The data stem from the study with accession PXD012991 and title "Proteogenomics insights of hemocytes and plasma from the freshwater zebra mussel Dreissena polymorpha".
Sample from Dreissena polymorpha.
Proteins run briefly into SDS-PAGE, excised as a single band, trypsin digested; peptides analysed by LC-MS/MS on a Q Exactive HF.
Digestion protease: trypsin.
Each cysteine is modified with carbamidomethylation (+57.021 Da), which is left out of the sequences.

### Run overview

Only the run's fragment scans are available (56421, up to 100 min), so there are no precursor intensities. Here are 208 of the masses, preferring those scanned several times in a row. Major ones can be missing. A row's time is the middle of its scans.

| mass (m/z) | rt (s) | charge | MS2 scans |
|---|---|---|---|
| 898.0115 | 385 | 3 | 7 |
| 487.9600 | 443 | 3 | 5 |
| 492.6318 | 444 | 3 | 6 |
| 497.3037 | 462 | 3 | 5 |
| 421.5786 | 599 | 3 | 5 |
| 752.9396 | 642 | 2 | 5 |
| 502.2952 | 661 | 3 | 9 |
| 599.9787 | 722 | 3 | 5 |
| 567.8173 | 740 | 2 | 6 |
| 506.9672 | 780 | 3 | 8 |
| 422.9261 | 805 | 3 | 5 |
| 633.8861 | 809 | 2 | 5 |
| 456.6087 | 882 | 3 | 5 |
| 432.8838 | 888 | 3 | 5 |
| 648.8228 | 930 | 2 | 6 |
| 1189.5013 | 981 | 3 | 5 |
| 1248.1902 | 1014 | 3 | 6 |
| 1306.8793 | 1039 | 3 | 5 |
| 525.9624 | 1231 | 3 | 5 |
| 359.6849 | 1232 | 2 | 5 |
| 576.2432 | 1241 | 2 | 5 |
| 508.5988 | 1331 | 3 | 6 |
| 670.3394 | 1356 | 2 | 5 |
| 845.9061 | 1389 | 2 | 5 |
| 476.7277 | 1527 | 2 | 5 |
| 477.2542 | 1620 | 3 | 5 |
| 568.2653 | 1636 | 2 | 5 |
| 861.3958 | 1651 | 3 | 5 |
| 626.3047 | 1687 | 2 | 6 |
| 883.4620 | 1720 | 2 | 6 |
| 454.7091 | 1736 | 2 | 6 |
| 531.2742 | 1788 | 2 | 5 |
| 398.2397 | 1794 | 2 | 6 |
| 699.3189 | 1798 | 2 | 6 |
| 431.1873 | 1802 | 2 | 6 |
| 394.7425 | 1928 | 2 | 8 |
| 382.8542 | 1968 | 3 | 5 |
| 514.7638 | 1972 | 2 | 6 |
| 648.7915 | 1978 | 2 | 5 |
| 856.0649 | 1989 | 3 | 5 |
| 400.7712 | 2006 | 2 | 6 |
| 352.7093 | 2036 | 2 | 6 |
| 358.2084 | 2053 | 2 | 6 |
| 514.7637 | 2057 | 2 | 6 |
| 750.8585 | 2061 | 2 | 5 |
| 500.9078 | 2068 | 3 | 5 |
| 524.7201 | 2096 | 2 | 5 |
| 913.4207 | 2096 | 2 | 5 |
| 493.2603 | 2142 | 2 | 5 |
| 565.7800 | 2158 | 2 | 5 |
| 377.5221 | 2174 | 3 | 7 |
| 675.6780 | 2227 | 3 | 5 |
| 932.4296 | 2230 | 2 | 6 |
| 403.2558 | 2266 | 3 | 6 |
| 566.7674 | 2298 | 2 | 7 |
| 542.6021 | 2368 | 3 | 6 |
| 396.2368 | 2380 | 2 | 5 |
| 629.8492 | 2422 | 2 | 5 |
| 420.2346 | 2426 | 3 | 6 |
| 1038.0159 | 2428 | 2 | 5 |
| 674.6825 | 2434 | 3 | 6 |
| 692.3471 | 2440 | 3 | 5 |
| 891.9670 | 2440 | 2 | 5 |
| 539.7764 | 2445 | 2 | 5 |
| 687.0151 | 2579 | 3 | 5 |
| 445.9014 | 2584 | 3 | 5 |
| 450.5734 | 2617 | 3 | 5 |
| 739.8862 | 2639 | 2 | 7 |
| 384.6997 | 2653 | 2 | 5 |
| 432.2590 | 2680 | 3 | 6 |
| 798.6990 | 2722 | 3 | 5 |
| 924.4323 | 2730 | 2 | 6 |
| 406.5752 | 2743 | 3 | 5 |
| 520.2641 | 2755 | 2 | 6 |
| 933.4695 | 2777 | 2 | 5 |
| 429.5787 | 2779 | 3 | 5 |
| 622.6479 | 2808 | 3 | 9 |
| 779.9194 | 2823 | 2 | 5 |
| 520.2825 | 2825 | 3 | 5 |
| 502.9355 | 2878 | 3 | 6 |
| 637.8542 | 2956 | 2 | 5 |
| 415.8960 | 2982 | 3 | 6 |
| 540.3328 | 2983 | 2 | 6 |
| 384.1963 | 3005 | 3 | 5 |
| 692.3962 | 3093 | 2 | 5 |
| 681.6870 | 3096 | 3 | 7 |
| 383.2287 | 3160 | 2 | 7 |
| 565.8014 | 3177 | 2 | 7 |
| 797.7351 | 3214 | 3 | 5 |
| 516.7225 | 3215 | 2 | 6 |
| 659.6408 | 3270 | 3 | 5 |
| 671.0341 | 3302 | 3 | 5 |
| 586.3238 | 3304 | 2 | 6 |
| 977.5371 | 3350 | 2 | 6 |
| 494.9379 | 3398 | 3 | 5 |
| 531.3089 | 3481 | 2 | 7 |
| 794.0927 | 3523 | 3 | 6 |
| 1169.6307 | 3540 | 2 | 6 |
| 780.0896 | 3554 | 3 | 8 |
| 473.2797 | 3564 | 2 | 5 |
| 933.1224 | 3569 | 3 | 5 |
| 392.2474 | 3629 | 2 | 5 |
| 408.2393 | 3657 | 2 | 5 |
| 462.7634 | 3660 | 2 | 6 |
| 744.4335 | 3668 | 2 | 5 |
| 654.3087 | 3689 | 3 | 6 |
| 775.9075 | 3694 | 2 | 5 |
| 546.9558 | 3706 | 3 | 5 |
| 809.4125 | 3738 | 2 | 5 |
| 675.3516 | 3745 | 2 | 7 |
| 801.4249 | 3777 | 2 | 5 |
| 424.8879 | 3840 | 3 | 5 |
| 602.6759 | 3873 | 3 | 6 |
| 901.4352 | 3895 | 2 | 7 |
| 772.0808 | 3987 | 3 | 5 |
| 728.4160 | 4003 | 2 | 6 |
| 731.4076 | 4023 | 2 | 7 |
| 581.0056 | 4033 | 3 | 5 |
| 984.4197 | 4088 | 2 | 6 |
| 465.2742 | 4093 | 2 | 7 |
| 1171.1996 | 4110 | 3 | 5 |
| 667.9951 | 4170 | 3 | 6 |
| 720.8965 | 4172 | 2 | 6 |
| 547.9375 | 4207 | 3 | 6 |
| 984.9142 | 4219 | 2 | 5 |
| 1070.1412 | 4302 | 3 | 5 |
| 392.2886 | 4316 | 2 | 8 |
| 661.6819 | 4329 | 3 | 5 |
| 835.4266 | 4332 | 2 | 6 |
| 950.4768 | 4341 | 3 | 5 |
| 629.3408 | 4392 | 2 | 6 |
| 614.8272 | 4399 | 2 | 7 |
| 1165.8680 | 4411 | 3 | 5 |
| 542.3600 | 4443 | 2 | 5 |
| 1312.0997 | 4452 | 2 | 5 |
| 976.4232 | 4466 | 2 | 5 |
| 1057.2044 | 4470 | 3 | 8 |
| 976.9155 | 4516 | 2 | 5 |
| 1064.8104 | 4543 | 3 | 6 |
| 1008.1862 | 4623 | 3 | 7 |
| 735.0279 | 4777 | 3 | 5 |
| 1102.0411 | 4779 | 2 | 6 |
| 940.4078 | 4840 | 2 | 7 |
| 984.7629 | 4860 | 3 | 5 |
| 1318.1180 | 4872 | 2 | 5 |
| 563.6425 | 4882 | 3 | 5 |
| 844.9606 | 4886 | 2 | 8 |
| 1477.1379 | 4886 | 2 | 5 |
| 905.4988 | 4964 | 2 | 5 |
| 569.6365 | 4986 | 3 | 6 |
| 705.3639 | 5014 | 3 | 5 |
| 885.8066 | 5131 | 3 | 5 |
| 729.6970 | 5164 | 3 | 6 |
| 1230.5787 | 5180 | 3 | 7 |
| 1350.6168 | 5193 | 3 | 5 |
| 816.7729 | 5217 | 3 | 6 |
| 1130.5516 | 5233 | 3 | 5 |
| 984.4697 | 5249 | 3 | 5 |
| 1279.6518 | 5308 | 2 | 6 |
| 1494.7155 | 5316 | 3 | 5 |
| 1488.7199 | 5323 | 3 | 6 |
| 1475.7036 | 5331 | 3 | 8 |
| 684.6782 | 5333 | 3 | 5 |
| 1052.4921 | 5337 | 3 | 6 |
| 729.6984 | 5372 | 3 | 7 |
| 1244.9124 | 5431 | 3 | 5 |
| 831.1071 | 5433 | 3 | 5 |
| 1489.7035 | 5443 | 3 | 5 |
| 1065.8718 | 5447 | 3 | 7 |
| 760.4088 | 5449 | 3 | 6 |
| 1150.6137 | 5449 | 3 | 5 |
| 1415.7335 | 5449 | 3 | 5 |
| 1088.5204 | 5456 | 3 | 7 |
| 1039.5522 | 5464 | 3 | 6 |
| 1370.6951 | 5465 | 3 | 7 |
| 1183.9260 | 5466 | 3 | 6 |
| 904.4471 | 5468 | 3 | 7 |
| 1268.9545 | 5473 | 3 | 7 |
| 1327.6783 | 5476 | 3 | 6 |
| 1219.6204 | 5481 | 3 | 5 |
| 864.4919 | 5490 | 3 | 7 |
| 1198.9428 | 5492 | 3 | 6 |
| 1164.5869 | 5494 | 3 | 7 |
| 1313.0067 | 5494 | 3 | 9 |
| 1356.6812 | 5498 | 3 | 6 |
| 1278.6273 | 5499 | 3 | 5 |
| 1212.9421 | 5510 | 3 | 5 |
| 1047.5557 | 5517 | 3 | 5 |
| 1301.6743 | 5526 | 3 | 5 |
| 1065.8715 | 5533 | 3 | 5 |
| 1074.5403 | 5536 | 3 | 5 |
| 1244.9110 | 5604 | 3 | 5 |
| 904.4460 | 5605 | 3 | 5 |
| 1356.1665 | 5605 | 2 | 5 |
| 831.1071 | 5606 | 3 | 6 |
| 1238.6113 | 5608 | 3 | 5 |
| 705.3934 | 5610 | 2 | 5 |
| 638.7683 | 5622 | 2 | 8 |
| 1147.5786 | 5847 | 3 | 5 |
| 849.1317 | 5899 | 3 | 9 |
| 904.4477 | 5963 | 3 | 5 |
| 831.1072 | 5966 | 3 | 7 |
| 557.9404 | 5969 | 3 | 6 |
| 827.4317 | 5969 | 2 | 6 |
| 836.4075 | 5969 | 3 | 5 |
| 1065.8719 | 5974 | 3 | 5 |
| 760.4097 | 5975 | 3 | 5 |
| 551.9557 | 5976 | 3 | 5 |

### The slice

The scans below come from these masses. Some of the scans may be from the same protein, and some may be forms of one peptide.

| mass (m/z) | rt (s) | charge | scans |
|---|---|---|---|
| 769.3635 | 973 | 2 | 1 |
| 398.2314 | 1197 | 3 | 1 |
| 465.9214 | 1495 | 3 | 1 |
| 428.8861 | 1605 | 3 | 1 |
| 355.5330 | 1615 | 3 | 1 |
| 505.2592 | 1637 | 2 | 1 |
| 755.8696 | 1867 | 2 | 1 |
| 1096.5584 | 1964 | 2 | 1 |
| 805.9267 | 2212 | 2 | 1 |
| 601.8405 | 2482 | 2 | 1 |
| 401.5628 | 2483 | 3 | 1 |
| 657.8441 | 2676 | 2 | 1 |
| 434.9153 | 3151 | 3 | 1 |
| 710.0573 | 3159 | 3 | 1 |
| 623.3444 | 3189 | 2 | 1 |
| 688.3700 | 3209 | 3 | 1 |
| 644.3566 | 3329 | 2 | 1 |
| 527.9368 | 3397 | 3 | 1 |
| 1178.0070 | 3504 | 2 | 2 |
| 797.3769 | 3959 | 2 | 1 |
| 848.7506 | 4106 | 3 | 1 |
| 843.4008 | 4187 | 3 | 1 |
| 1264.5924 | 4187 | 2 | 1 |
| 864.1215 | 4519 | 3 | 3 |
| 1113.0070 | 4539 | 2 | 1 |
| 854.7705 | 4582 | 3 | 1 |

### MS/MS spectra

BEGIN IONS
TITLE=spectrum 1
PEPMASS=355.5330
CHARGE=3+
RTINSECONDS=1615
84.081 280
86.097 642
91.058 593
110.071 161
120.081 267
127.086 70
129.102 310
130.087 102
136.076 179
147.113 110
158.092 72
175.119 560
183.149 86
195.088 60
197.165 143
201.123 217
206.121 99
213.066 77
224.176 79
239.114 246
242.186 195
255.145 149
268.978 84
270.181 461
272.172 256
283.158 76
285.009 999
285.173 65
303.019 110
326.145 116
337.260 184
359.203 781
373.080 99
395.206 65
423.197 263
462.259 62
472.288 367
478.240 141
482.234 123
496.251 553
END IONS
Peak identities: 86.097 immonium L/I | 110.071 immonium H | 158.092 y1-NH3 | 175.119 y1 | 201.123 internal SI | 239.114 b2 | 255.145 y2-NH3 | 272.172 y2 | 285.173 y5(2+) | 326.145 b3 | 359.203 y3 | 395.206 internal HSIG | 472.288 y4 | 478.240 b5-H2O | 496.251 b5
Hits:
  THSIGPISPR (prob. 99%)
Protein: Bleomycin hydrolase (DPMN_015176, A0A9D4ND52)

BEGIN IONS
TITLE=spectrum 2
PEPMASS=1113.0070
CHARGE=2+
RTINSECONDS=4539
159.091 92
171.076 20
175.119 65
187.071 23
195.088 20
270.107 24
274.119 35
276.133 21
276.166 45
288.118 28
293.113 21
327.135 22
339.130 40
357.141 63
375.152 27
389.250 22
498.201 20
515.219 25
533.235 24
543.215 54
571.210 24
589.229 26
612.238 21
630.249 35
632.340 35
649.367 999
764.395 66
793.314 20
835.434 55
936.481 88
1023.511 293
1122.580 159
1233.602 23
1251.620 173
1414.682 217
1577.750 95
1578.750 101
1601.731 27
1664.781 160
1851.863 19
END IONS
Peak identities: 159.091 immonium W | 175.119 y1 | 187.071 b2 | 270.107 b3-H2O | 274.119 internal SW | 276.166 y2 | 288.118 b3 | 293.113 internal YE | 327.135 internal YY | 357.141 b4-H2O | 375.152 b4 | 389.250 y3 | 543.215 b5-H2O | 630.249 b6-H2O | 632.340 y5-NH3 | 649.367 y5 | 764.395 y6 | 793.314 b7-H2O | 835.434 y7 | 936.481 y8 | 1023.511 y9 | 1122.580 y10 | 1233.602 y11-H2O | 1251.620 y11 | 1414.682 y12 | 1577.750 y13 | 1578.750 y13 iso1 | 1664.781 y14
Hits:
  ADTSWSYYEVSTADPYLTR (prob. 99%)
Protein: Coronin (DPMN_056136, A0A9D4CR63)

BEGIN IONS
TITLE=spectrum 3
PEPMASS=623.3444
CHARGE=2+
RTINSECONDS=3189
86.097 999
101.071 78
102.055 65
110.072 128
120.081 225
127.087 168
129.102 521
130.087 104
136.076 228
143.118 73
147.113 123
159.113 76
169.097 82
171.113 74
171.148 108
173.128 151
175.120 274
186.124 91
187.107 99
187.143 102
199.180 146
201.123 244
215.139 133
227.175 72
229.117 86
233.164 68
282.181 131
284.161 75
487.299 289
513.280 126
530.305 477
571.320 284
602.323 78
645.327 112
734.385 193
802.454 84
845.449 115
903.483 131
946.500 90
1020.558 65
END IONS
Peak identities: 86.097 immonium L/I | 159.113 a2 | 169.097 b2-H2O | 175.120 y1 | 187.107 b2 | 282.181 b3-H2O | 513.280 y4-NH3 | 530.305 y4 | 645.327 y5 | 845.449 y7 | 946.500 y8
Hits:
  VSLTSLDPSK[Carbamyl]R (prob. 90%)
Protein: Coronin (DPMN_056136, A0A9D4CR63)

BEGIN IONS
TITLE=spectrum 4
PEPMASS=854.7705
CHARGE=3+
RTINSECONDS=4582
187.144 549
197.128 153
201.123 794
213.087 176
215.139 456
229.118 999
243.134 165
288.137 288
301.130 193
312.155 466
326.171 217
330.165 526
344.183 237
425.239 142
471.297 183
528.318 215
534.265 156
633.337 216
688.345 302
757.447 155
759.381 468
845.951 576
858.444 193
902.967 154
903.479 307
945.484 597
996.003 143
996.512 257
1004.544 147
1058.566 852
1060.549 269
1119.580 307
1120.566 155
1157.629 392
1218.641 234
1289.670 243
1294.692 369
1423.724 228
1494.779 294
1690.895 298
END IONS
Peak identities: 187.144 internal TL-CO | 197.128 internal PV | 201.123 a2 | 215.139 internal TL | 229.118 b2 | 243.134 internal LE | 301.130 internal WN | 312.155 b3-H2O | 326.171 internal ETL-H2O | 330.165 b3 | 344.183 internal ETL | 425.239 b4-H2O | 471.297 y4 | 528.318 y5 | 534.265 internal PVAEH | 633.337 internal PVAEHV | 688.345 y6 | 759.381 y7 | 845.951 y16(2+) | 858.444 y8 | 902.967 y17(2+) | 945.484 y9 | 996.003 y18(2+) | 996.512 y18(2+) iso1 | 1058.566 y10 | 1060.549 y19(2+) | 1157.629 y11 | 1294.692 y12 | 1423.724 y13 | 1494.779 y14 | 1690.895 y16
Hits:
  VETLEWNPVAEHVISVACGPNIK (prob. 99%)
Protein: Coronin (DPMN_056136, A0A9D4CR63)

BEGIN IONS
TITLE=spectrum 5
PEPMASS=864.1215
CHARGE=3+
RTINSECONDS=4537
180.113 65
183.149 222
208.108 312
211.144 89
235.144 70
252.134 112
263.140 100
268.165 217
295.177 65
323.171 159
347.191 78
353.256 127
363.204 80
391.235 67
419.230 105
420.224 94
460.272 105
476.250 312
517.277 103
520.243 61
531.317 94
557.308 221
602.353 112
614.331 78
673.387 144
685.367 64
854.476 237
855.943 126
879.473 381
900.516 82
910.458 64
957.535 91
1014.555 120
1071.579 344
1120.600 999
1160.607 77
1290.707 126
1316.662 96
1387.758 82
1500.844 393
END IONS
Peak identities: none made
Hits: unassigned
Part of the spectrum fits: QPPIGIPLTYTQLER, charge 2, m/z 863.48; its peaks: 323.171 b3 | 910.458 y7 | 1120.600 y9 | 1290.707 y11 | 1500.844 y13

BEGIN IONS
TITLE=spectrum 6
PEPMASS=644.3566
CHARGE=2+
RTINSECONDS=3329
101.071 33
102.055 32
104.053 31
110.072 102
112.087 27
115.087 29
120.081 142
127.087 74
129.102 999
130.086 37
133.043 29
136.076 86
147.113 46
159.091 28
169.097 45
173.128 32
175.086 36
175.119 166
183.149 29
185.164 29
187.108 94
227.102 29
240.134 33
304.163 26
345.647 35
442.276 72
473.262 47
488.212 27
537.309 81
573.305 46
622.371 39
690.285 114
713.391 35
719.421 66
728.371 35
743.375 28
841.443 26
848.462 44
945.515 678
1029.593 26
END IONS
Peak identities: 102.055 immonium E | 112.087 immonium R-NH3 | 120.081 immonium F | 175.119 y1 | 187.108 a2 | 473.262 y8(2+) | 488.212 internal PENF | 537.309 y9(2+) | 719.421 y6 | 848.462 y7 | 945.515 y8
Hits:
  DVKPENFIIGR (prob. 99%)
Protein: non-specific serine/threonine protein kinase (DPMN_114453, A0A9D4KJD4)

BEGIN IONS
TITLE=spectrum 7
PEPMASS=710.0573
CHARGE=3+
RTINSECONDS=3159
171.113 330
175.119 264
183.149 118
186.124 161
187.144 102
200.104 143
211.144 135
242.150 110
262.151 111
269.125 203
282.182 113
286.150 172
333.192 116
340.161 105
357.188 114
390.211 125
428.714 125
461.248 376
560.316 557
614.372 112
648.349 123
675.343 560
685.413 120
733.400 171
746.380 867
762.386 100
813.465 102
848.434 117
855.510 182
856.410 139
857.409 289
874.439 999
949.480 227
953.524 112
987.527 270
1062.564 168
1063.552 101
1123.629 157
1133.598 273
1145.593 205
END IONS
Peak identities: 171.113 b2 | 175.119 y1 | 183.149 internal PL-CO | 186.124 internal GK | 200.104 internal AQ | 211.144 internal PL | 242.150 internal IQ | 262.151 y2 | 282.182 internal PLA | 333.192 internal FGK | 390.211 y3 | 428.714 y8-H2O(2+) | 461.248 y4 | 560.316 y5 | 675.343 y6 | 746.380 y7 | 855.510 b9 | 857.409 y8-NH3 | 874.439 y8 | 987.527 y9 | 1123.629 b12-H2O | 1145.593 y11
Hits:
  VAFGKPLAAQGTIQADVAQSR (prob. 99%)
Protein: Acyl-CoA dehydrogenase (DPMN_187919, A0A9D4DPW6)

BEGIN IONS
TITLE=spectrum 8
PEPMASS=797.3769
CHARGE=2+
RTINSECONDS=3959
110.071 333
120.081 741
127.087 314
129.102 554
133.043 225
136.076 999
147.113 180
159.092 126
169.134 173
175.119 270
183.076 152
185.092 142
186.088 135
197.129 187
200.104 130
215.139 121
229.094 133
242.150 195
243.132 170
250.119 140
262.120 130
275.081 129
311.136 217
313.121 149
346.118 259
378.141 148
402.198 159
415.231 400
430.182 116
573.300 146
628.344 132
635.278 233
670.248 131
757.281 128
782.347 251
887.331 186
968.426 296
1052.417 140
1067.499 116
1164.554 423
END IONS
Peak identities: 120.081 immonium F | 129.102 y1-H2O | 133.043 immonium C(cam) | 147.113 y1 | 159.092 immonium W | 183.076 b2-H2O | 311.136 b3-H2O | 635.278 y6 | 782.347 y7 | 968.426 y8 | 1067.499 y9 | 1164.554 y10
Hits:
  EAQTPVWFGCDVGK (prob. 90%)
Protein: Bleomycin hydrolase (DPMN_015176, A0A9D4ND52)

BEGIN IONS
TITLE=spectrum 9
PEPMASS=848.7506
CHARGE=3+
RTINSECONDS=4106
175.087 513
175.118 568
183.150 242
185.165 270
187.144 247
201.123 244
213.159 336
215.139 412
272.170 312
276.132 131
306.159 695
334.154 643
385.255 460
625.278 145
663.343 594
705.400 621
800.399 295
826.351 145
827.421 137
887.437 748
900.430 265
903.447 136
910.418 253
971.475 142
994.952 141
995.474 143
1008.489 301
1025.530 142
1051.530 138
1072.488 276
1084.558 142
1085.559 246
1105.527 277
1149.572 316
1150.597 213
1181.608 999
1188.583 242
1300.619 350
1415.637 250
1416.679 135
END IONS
Peak identities: 175.118 y1 | 625.278 b13(2+) | 900.430 y7 | 910.418 b10 | 971.475 y8 | 1084.558 y9 | 1085.559 y9 iso1 | 1181.608 y10
Hits:
  AIQAHGGAGM[Oxidation]HSDLPLASFYAWAR at M+1 (prob. 90%)
Protein: Acyl-CoA dehydrogenase (DPMN_187919, A0A9D4DPW6)

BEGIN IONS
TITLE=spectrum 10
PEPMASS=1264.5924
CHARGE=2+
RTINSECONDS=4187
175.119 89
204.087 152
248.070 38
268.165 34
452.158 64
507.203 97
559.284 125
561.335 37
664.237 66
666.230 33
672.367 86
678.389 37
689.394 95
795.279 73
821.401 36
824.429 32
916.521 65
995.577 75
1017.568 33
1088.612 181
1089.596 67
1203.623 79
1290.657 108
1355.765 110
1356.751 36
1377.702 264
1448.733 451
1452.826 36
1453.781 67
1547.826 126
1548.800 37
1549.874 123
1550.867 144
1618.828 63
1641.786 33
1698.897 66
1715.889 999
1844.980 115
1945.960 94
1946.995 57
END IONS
Peak identities: 175.119 y1 | 248.070 b2 | 268.165 internal PAV | 452.158 b4 | 561.335 y5 | 666.230 b6-H2O | 672.367 y6-NH3 | 689.394 y6 | 795.279 b7-H2O | 916.521 y8 | 1017.568 y9 | 1088.612 y10 | 1203.623 y11 | 1290.657 y12 | 1377.702 y13 | 1448.733 y14 | 1618.828 y16 | 1715.889 y17 | 1945.960 y19
Hits:
  SCFGMTEPAVASSDATNIQSSIVR (prob. 99%)
Protein: Acyl-CoA dehydrogenase (DPMN_187919, A0A9D4DPW6)

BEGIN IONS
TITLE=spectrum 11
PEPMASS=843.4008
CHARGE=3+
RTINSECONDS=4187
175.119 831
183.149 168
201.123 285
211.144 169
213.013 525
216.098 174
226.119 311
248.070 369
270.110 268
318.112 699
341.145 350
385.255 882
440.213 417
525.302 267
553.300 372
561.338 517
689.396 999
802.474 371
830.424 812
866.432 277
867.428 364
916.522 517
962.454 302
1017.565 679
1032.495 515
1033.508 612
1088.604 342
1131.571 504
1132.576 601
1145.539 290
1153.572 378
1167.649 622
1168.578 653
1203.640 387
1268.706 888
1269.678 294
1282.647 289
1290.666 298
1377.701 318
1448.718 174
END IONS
Same neutral mass as scan 10, in a different charge state and at about the same time. Recurring here: scan 10's y6, y8, y9, y10, y11, y12, y13 and y14.
Peak identities: 175.119 y1 | 248.070 b2 | 561.338 y5 | 689.396 y6 | 802.474 y7 | 916.522 y8 | 1017.565 y9 | 1088.604 y10 | 1203.640 y11 | 1290.666 y12 | 1377.701 y13 | 1448.718 y14
Hits:
  SCFGMTEPAVASSDATNIQSSIVR (prob. 99%)
Protein: Acyl-CoA dehydrogenase (DPMN_187919, A0A9D4DPW6)

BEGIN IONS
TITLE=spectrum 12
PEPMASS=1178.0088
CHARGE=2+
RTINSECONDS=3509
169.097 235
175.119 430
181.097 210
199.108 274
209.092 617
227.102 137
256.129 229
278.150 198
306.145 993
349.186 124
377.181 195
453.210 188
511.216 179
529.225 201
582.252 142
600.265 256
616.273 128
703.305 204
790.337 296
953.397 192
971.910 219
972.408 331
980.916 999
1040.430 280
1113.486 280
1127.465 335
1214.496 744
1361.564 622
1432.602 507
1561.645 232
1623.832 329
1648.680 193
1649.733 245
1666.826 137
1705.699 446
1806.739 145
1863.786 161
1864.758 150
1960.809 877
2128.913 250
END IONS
Peak identities: 169.097 internal PA | 175.119 y1 | 199.108 a2 | 209.092 b2-H2O | 227.102 b2 | 256.129 internal PGT | 306.145 b3-H2O | 377.181 b4-H2O | 453.210 y3 | 529.225 internal PGTGSE | 616.273 y4 | 703.305 y5 | 790.337 y6 | 953.397 y7 | 971.910 y18-H2O(2+) | 972.408 y18-NH3(2+) | 980.916 y18(2+) | 1040.430 y8 | 1113.486 y21(2+) | 1127.465 y9 | 1214.496 y10 | 1361.564 y11 | 1432.602 y12 | 1561.645 y13 | 1648.680 y14 | 1705.699 y15 | 1806.739 y16 | 1960.809 y18 | 2128.913 y20
Hits:
  EPPAPGTGSEAFSSSYSSYYDR (prob. 99%)
Protein: RRM domain-containing protein (DPMN_101506, A0A9D4LIW2)

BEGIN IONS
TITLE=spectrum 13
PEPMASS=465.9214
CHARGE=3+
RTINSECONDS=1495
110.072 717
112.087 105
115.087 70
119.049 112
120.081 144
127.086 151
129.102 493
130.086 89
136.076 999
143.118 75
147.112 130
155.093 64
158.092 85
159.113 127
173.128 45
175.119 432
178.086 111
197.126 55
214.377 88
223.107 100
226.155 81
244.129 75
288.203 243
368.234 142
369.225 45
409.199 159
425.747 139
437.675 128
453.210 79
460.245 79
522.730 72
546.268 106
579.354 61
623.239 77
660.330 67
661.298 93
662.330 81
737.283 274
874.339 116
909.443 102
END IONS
Peak identities: 112.087 immonium R-NH3 | 136.076 immonium Y | 158.092 y1-NH3 | 175.119 y1 | 368.234 y6(2+) | 369.225 y3 | 409.199 b6(2+) | 425.747 y7(2+) | 460.245 parent-NH3(3+) | 546.268 b4 | 579.354 y5 | 661.298 b5
Hits:
  RYPEDRLPPPR (prob. 99%)
Protein: RRM domain-containing protein (DPMN_101506, A0A9D4LIW2)

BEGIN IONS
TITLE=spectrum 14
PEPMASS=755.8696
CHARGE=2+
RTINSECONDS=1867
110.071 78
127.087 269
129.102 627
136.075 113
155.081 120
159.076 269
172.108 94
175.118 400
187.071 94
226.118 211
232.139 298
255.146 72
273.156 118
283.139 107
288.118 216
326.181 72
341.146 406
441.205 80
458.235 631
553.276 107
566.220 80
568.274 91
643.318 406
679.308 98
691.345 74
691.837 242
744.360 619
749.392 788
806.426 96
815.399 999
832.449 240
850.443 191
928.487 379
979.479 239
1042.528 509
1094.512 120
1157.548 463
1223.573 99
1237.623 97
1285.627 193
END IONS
Peak identities: 127.087 internal GP-CO | 155.081 internal GP | 159.076 internal TG | 175.118 y1 | 187.071 internal AD | 226.118 b3 | 232.139 y2 | 255.146 a4 | 283.139 b4 | 341.146 internal PGAD | 441.205 y4-NH3 | 458.235 y4 | 566.220 b7-NH3 | 568.274 y5-H2O | 643.318 y6 | 679.308 b8-NH3 | 691.837 y14(2+) | 744.360 y7 | 815.399 y8 | 928.487 y9 | 1042.528 y10 | 1157.548 y11 | 1285.627 y13
Hits:
  AGPGADNLATGQPEGR (prob. 99%)
Protein: Conserved oligomeric Golgi complex subunit 2 (DPMN_093199, A0A9D4R0N9)

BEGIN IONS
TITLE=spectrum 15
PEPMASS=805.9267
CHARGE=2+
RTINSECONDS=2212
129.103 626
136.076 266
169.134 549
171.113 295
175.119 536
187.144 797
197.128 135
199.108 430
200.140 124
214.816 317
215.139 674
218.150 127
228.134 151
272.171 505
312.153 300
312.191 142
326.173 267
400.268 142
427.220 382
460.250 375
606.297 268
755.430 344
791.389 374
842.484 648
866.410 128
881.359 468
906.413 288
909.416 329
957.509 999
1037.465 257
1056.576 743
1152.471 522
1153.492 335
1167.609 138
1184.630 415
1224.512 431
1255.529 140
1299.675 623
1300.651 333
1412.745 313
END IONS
Peak identities: 171.113 a2 | 175.119 y1 | 199.108 b2 | 200.140 internal QV-CO | 228.134 internal QV | 272.171 y2 | 312.191 b3 | 326.173 internal PLD | 400.268 y3 | 427.220 b4 | 842.484 y8 | 957.509 y9 | 1056.576 y10 | 1167.609 y11-NH3 | 1184.630 y11 | 1299.675 y12 | 1412.745 y13
Hits:
  TPLDQVDSGAVQKPR (prob. 99%)
Protein: Chromo domain-containing protein (DPMN_174104, A0A9D4IIA1)

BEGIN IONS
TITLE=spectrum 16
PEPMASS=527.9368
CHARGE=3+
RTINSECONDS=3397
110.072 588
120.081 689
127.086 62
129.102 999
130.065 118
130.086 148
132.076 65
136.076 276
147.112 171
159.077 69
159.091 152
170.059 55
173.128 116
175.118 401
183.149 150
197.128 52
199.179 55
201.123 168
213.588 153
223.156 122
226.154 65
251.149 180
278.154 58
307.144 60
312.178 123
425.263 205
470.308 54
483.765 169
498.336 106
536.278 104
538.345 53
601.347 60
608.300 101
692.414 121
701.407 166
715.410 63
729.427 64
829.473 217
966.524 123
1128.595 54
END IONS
Peak identities: 110.072 immonium H | 136.076 immonium Y | 175.118 y1 | 312.178 y2 | 425.263 y3 | 483.765 y7(2+) | 538.345 y4 | 701.407 y5 | 829.473 y6 | 966.524 y7
Hits:
  NCDLLHQYLLHR (prob. 99%)
Protein: Dynein light intermediate chain (DPMN_179897, A0A9D4EFX7)

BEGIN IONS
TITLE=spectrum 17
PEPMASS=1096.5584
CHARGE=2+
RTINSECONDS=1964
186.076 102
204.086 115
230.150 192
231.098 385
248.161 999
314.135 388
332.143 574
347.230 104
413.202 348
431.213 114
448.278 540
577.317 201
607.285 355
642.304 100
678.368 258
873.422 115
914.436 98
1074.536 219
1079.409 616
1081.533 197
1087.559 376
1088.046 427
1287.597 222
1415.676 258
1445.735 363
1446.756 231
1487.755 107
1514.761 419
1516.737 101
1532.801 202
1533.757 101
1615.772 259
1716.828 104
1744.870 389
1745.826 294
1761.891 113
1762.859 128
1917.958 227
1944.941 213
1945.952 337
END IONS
Peak identities: 230.150 y2-H2O | 231.098 b2 | 248.161 y2 | 314.135 b3-H2O | 332.143 b3 | 347.230 y3 | 413.202 b4-H2O | 431.213 b4 | 448.278 y4 | 577.317 y5 | 642.304 b6-H2O | 678.368 y6 | 914.436 b17-H2O(2+) | 1087.559 parent-H2O(2+) | 1088.046 parent-NH3(2+) | 1287.597 b12 | 1415.676 b13 | 1445.735 y13 | 1514.761 b14 | 1532.801 y14 | 1615.772 b15 | 1744.870 y16-NH3 | 1761.891 y16 | 1944.941 b18 | 1945.952 b18 iso1
Hits:
  TETVTQSPGRTEQVTETVTK (prob. 99%)
Protein: Chromo domain-containing protein (DPMN_174104, A0A9D4IIA1)

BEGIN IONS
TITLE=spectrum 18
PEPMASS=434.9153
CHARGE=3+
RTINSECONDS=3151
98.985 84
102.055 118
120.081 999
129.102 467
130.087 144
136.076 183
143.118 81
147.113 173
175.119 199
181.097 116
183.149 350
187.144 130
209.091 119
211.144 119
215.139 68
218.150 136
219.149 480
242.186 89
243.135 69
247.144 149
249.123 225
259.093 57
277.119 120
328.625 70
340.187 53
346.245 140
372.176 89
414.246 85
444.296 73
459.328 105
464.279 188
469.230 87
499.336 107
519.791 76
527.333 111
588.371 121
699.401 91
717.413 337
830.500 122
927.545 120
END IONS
Peak identities: 102.055 immonium E | 120.081 immonium F | 129.102 y1-H2O | 130.087 y1-NH3 | 147.113 y1 | 183.149 internal PI-CO | 211.144 internal PI | 215.139 internal IE-CO | 218.150 y2 | 219.149 a2 | 242.186 internal LK | 243.135 internal IE | 247.144 b2 | 249.123 internal FE-CO | 259.093 internal EE | 277.119 internal FE | 340.187 internal EPI | 346.245 y3 | 372.176 internal IEE | 459.328 y4 | 464.279 y8(2+) | 469.230 internal EPIE | 519.791 y9-H2O(2+) | 588.371 y5 | 699.401 y6-H2O | 717.413 y6 | 830.500 y7 | 927.545 y8
Hits:
  VFEPIEELKAK (prob. 99%)
Protein: Acyl-CoA dehydrogenase (DPMN_187919, A0A9D4DPW6)

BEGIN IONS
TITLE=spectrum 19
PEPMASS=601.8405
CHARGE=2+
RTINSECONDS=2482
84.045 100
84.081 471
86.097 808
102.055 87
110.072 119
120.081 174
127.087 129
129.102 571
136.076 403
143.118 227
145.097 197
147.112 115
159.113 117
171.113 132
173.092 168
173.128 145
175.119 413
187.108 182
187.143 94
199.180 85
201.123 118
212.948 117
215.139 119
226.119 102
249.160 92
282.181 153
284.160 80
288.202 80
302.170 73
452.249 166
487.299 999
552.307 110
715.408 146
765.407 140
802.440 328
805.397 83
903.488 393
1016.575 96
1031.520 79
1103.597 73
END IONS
Relative to scan 3, the neutral mass is about 43.01 Da lighter. Recurring here: that scan's b2 and y1. Shifted by that mass: scan 3's y4 to 487.299, y7 to 802.440, y8 to 903.488.
Peak identities: 84.081 immonium K-NH3 | 86.097 immonium L/I | 159.113 a2 | 173.128 internal SL-CO | 175.119 y1 | 187.108 b2 | 187.143 internal LT-CO | 201.123 internal SL | 215.139 internal LT | 282.181 b3-H2O | 284.160 internal SLT-H2O | 302.170 internal SLT | 452.249 y8(2+) | 487.299 y4 | 552.307 y10(2+) | 715.408 y6 | 802.440 y7 | 903.488 y8 | 1016.575 y9 | 1103.597 y10
Hits:
  VSLTSLDPSKR (prob. 99%)
Protein: Coronin (DPMN_056136, A0A9D4CR63)

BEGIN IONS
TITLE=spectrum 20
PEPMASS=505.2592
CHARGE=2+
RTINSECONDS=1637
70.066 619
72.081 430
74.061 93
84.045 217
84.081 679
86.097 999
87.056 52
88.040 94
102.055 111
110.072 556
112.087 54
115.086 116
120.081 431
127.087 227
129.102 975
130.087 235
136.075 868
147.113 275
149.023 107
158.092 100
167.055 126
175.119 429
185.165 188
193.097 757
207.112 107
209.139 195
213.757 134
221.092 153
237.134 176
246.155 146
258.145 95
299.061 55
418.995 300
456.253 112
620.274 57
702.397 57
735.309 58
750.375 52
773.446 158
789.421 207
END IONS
Peak identities: 72.081 immonium V | 74.061 immonium T | 84.081 immonium K-NH3 | 110.072 immonium H | 120.081 immonium F | 129.102 y1-H2O | 130.087 y1-NH3 | 136.075 immonium Y | 147.113 y1 | 193.097 a2 | 221.092 b2 | 456.253 y4 | 702.397 y6 | 789.421 y7
Hits:
  GYSFVHTAK (prob. 99%)
Protein: J domain-containing protein (DPMN_133237, A0A9D4FWL6)

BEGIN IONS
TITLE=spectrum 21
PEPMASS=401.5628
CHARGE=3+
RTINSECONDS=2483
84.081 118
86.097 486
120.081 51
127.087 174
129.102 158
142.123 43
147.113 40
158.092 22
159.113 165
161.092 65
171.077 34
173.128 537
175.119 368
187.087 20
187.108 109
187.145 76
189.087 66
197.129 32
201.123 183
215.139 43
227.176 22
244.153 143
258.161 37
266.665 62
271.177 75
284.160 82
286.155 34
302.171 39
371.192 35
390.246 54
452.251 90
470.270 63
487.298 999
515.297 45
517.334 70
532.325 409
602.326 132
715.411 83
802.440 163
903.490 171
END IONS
The same neutral mass as scan 19, in a different charge state and at about the same time. Shared peaks include scan 19's b2, y1, y4, y6, y7, y8 and y8(2+).
Peak identities: 84.081 immonium K-NH3 | 86.097 immonium L/I | 158.092 y1-NH3 | 159.113 a2 | 161.092 internal TS-CO | 171.077 internal TS-H2O | 173.128 internal SL-CO | 175.119 y1 | 187.108 b2 | 187.145 internal LT-CO | 189.087 internal TS | 197.129 internal LT-H2O | 201.123 internal SL | 215.139 internal LT | 244.153 y4(2+) | 284.160 internal SLT-H2O | 302.171 internal SLT | 390.246 y3 | 452.251 y8(2+) | 470.270 y4-NH3 | 487.298 y4 | 602.326 y5 | 715.411 y6 | 802.440 y7 | 903.490 y8
Hits:
  VSLTSLDPSKR (prob. 99%)
Protein: Coronin (DPMN_056136, A0A9D4CR63)

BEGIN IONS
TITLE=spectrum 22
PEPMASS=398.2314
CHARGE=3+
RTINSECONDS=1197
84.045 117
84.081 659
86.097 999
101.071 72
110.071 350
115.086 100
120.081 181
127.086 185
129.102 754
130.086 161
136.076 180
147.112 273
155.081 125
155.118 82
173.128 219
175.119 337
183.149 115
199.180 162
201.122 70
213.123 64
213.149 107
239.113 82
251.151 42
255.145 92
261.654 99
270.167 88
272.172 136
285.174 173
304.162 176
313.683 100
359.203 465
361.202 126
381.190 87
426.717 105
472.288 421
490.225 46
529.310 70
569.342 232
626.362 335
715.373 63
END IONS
Relative to scan 1, the neutral mass is about 128.10 Da heavier. Recurring here: scan 1's y1, y2, y3, y4 and y5(2+).
Peak identities: 84.081 immonium K-NH3 | 86.097 immonium L/I | 110.071 immonium H | 127.086 internal GP-CO | 155.081 internal GP | 173.128 internal SI-CO | 175.119 y1 | 201.122 internal SI | 213.123 b2-NH3 | 239.113 internal TH | 255.145 y2-NH3 | 272.172 y2 | 285.174 y5(2+) | 304.162 b6-NH3(2+) | 313.683 y6(2+) | 359.203 y3 | 361.202 b7(2+) | 472.288 y4 | 569.342 y5 | 626.362 y6
Hits:
  KTHSIGPISPR (prob. 99%)
Protein: Bleomycin hydrolase (DPMN_015176, A0A9D4ND52)

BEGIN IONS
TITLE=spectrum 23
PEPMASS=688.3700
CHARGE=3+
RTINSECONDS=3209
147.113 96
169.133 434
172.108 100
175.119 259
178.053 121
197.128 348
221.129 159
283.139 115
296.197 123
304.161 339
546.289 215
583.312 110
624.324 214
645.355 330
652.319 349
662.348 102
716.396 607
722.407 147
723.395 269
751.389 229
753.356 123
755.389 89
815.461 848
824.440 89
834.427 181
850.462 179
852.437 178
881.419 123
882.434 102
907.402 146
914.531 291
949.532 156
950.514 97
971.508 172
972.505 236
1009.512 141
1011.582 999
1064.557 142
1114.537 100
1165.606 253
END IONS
Peak identities: none made
Hits: not identified

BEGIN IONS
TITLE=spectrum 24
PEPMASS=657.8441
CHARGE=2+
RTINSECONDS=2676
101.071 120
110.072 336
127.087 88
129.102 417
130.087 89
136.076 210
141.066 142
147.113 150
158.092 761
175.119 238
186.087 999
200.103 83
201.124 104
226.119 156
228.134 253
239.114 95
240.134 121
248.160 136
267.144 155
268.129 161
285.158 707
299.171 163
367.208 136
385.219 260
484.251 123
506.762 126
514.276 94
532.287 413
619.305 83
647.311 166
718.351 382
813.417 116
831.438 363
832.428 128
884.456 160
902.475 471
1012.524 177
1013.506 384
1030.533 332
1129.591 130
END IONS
Peak identities: 101.071 immonium Q | 110.072 immonium H | 129.102 y1-H2O | 130.087 y1-NH3 | 147.113 y1 | 158.092 a2 | 186.087 b2 | 200.103 internal QA | 228.134 internal VQ | 239.114 internal HT | 248.160 y2 | 267.144 b3-H2O | 268.129 b3-NH3 | 285.158 b3 | 299.171 internal AVQ | 367.208 y3-H2O | 385.219 y3 | 484.251 b5 | 506.762 y9-H2O(2+) | 514.276 y4-H2O | 532.287 y4 | 647.311 y5 | 718.351 y6 | 813.417 y7-H2O | 831.438 y7 | 884.456 y8-H2O | 902.475 y8 | 1012.524 y9-H2O | 1013.506 y9-NH3 | 1030.533 y9 | 1129.591 y10
Hits:
  NAVQAIADFHTK (prob. 99%)
Protein: Chromo domain-containing protein (DPMN_174104, A0A9D4IIA1)

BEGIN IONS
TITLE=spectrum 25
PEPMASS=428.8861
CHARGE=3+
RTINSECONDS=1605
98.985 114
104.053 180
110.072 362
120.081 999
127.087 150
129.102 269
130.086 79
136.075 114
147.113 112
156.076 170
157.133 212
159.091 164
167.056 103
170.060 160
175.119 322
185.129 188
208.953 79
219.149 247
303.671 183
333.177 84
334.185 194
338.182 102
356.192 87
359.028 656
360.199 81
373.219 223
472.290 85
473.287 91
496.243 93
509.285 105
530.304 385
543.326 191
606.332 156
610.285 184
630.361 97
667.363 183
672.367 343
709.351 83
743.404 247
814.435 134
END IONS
Peak identities: 110.072 immonium H | 120.081 immonium F | 175.119 y1 | 334.185 y6(2+) | 356.192 internal GIQG | 360.199 y3 | 473.287 y4 | 530.304 y5 | 667.363 y6 | 814.435 y7
Hits:
  VNQEFHGIQGR (prob. 99%)
Protein: Alpha-galactosidase (DPMN_113170, A0A9D4KHH6)

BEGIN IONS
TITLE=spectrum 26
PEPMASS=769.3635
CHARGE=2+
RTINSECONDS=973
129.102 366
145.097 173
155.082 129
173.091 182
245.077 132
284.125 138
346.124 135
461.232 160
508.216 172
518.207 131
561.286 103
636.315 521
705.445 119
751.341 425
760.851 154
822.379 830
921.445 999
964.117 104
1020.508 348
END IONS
Peak identities: 129.102 y1-H2O | 145.097 a2 | 155.082 b2-H2O | 173.091 b2 | 245.077 internal ED | 284.125 b3-H2O | 346.124 internal TED | 461.232 y8(2+) | 508.216 y4 | 518.207 b5 | 561.286 y10(2+) | 636.315 y5 | 751.341 y6 | 760.851 parent-NH3(2+) | 822.379 y7 | 921.445 y8 | 1020.508 y9
Hits:
  ATEDTVVADKNCSK (prob. 99%)
Protein: proteasome endopeptidase complex (DPMN_149697, A0A9D4J2N7)

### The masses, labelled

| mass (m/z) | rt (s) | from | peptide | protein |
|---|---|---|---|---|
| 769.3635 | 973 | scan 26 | ATEDTVVADKNCSK | proteasome endopeptidase complex (A0A9D4J2N7) |
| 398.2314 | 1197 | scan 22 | KTHSIGPISPR | Bleomycin hydrolase (A0A9D4ND52) |
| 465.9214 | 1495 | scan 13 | RYPEDRLPPPR | RRM domain-containing protein (A0A9D4LIW2) |
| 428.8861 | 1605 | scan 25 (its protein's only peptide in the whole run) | VNQEFHGIQGR | Alpha-galactosidase (A0A9D4KHH6) (rests on one peptide) |
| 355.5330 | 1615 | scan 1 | THSIGPISPR | Bleomycin hydrolase (A0A9D4ND52) |
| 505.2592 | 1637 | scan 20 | GYSFVHTAK | J domain-containing protein (A0A9D4FWL6) |
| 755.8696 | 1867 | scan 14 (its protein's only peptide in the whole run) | AGPGADNLATGQPEGR | Conserved oligomeric Golgi complex subunit 2 (A0A9D4R0N9) (rests on one peptide) |
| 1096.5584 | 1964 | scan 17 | TETVTQSPGRTEQVTETVTK | Chromo domain-containing protein (A0A9D4IIA1) |
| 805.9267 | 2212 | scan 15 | TPLDQVDSGAVQKPR | Chromo domain-containing protein (A0A9D4IIA1) |
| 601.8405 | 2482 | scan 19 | VSLTSLDPSKR | Coronin (A0A9D4CR63) |
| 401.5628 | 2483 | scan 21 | VSLTSLDPSKR | Coronin (A0A9D4CR63) |
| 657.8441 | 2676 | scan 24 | NAVQAIADFHTK | Chromo domain-containing protein (A0A9D4IIA1) |
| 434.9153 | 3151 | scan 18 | VFEPIEELKAK | Acyl-CoA dehydrogenase (A0A9D4DPW6) |
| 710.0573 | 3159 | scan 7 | VAFGKPLAAQGTIQADVAQSR | Acyl-CoA dehydrogenase (A0A9D4DPW6) |
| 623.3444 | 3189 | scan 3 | VSLTSLDPSK[Carbamyl]R | Coronin (A0A9D4CR63) |
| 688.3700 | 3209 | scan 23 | unassigned | - |
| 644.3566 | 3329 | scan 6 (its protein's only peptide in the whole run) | DVKPENFIIGR | non-specific serine/threonine protein kinase (A0A9D4KJD4) (rests on one peptide) |
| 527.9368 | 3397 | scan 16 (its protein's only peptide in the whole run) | NCDLLHQYLLHR | Dynein light intermediate chain (A0A9D4EFX7) (rests on one peptide) |
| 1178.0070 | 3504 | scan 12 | EPPAPGTGSEAFSSSYSSYYDR | RRM domain-containing protein (A0A9D4LIW2) |
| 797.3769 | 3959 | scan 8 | EAQTPVWFGCDVGK | Bleomycin hydrolase (A0A9D4ND52) |
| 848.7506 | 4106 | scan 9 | AIQAHGGAGM[Oxidation]HSDLPLASFYAWAR at M+1 | Acyl-CoA dehydrogenase (A0A9D4DPW6) |
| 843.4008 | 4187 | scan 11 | SCFGMTEPAVASSDATNIQSSIVR | Acyl-CoA dehydrogenase (A0A9D4DPW6) |
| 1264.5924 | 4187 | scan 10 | SCFGMTEPAVASSDATNIQSSIVR | Acyl-CoA dehydrogenase (A0A9D4DPW6) |
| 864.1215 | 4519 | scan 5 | unassigned | - |
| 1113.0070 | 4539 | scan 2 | ADTSWSYYEVSTADPYLTR | Coronin (A0A9D4CR63) |
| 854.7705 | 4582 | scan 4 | VETLEWNPVAEHVISVACGPNIK | Coronin (A0A9D4CR63) |

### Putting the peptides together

- Scans 1, 8 and 22: 3 peptides of Bleomycin hydrolase (DPMN_015176, A0A9D4ND52). These scans cover residues 252-262 and 330-343 of its 467 residues.
- Scans 2, 3, 4, 19 and 21: 3 peptides of Coronin (DPMN_056136, A0A9D4CR63). These scans cover residues 134-156, 286-304 and 388-398 of its 429 residues.
- Scans 7, 9, 10, 11 and 18: 4 peptides of Acyl-CoA dehydrogenase (DPMN_187919, A0A9D4DPW6). These scans cover residues 52-62, 145-168, 299-319 and 366-389 of its 416 residues.
- Scans 12 and 13: 2 peptides of RRM domain-containing protein (DPMN_101506, A0A9D4LIW2). These scans cover residues 144-154 and 250-271 of its 337 residues.
- Scans 15, 17 and 24: 3 peptides of Chromo domain-containing protein (DPMN_174104, A0A9D4IIA1). These scans cover residues 61-72, 132-151 and 176-190 of its 267 residues.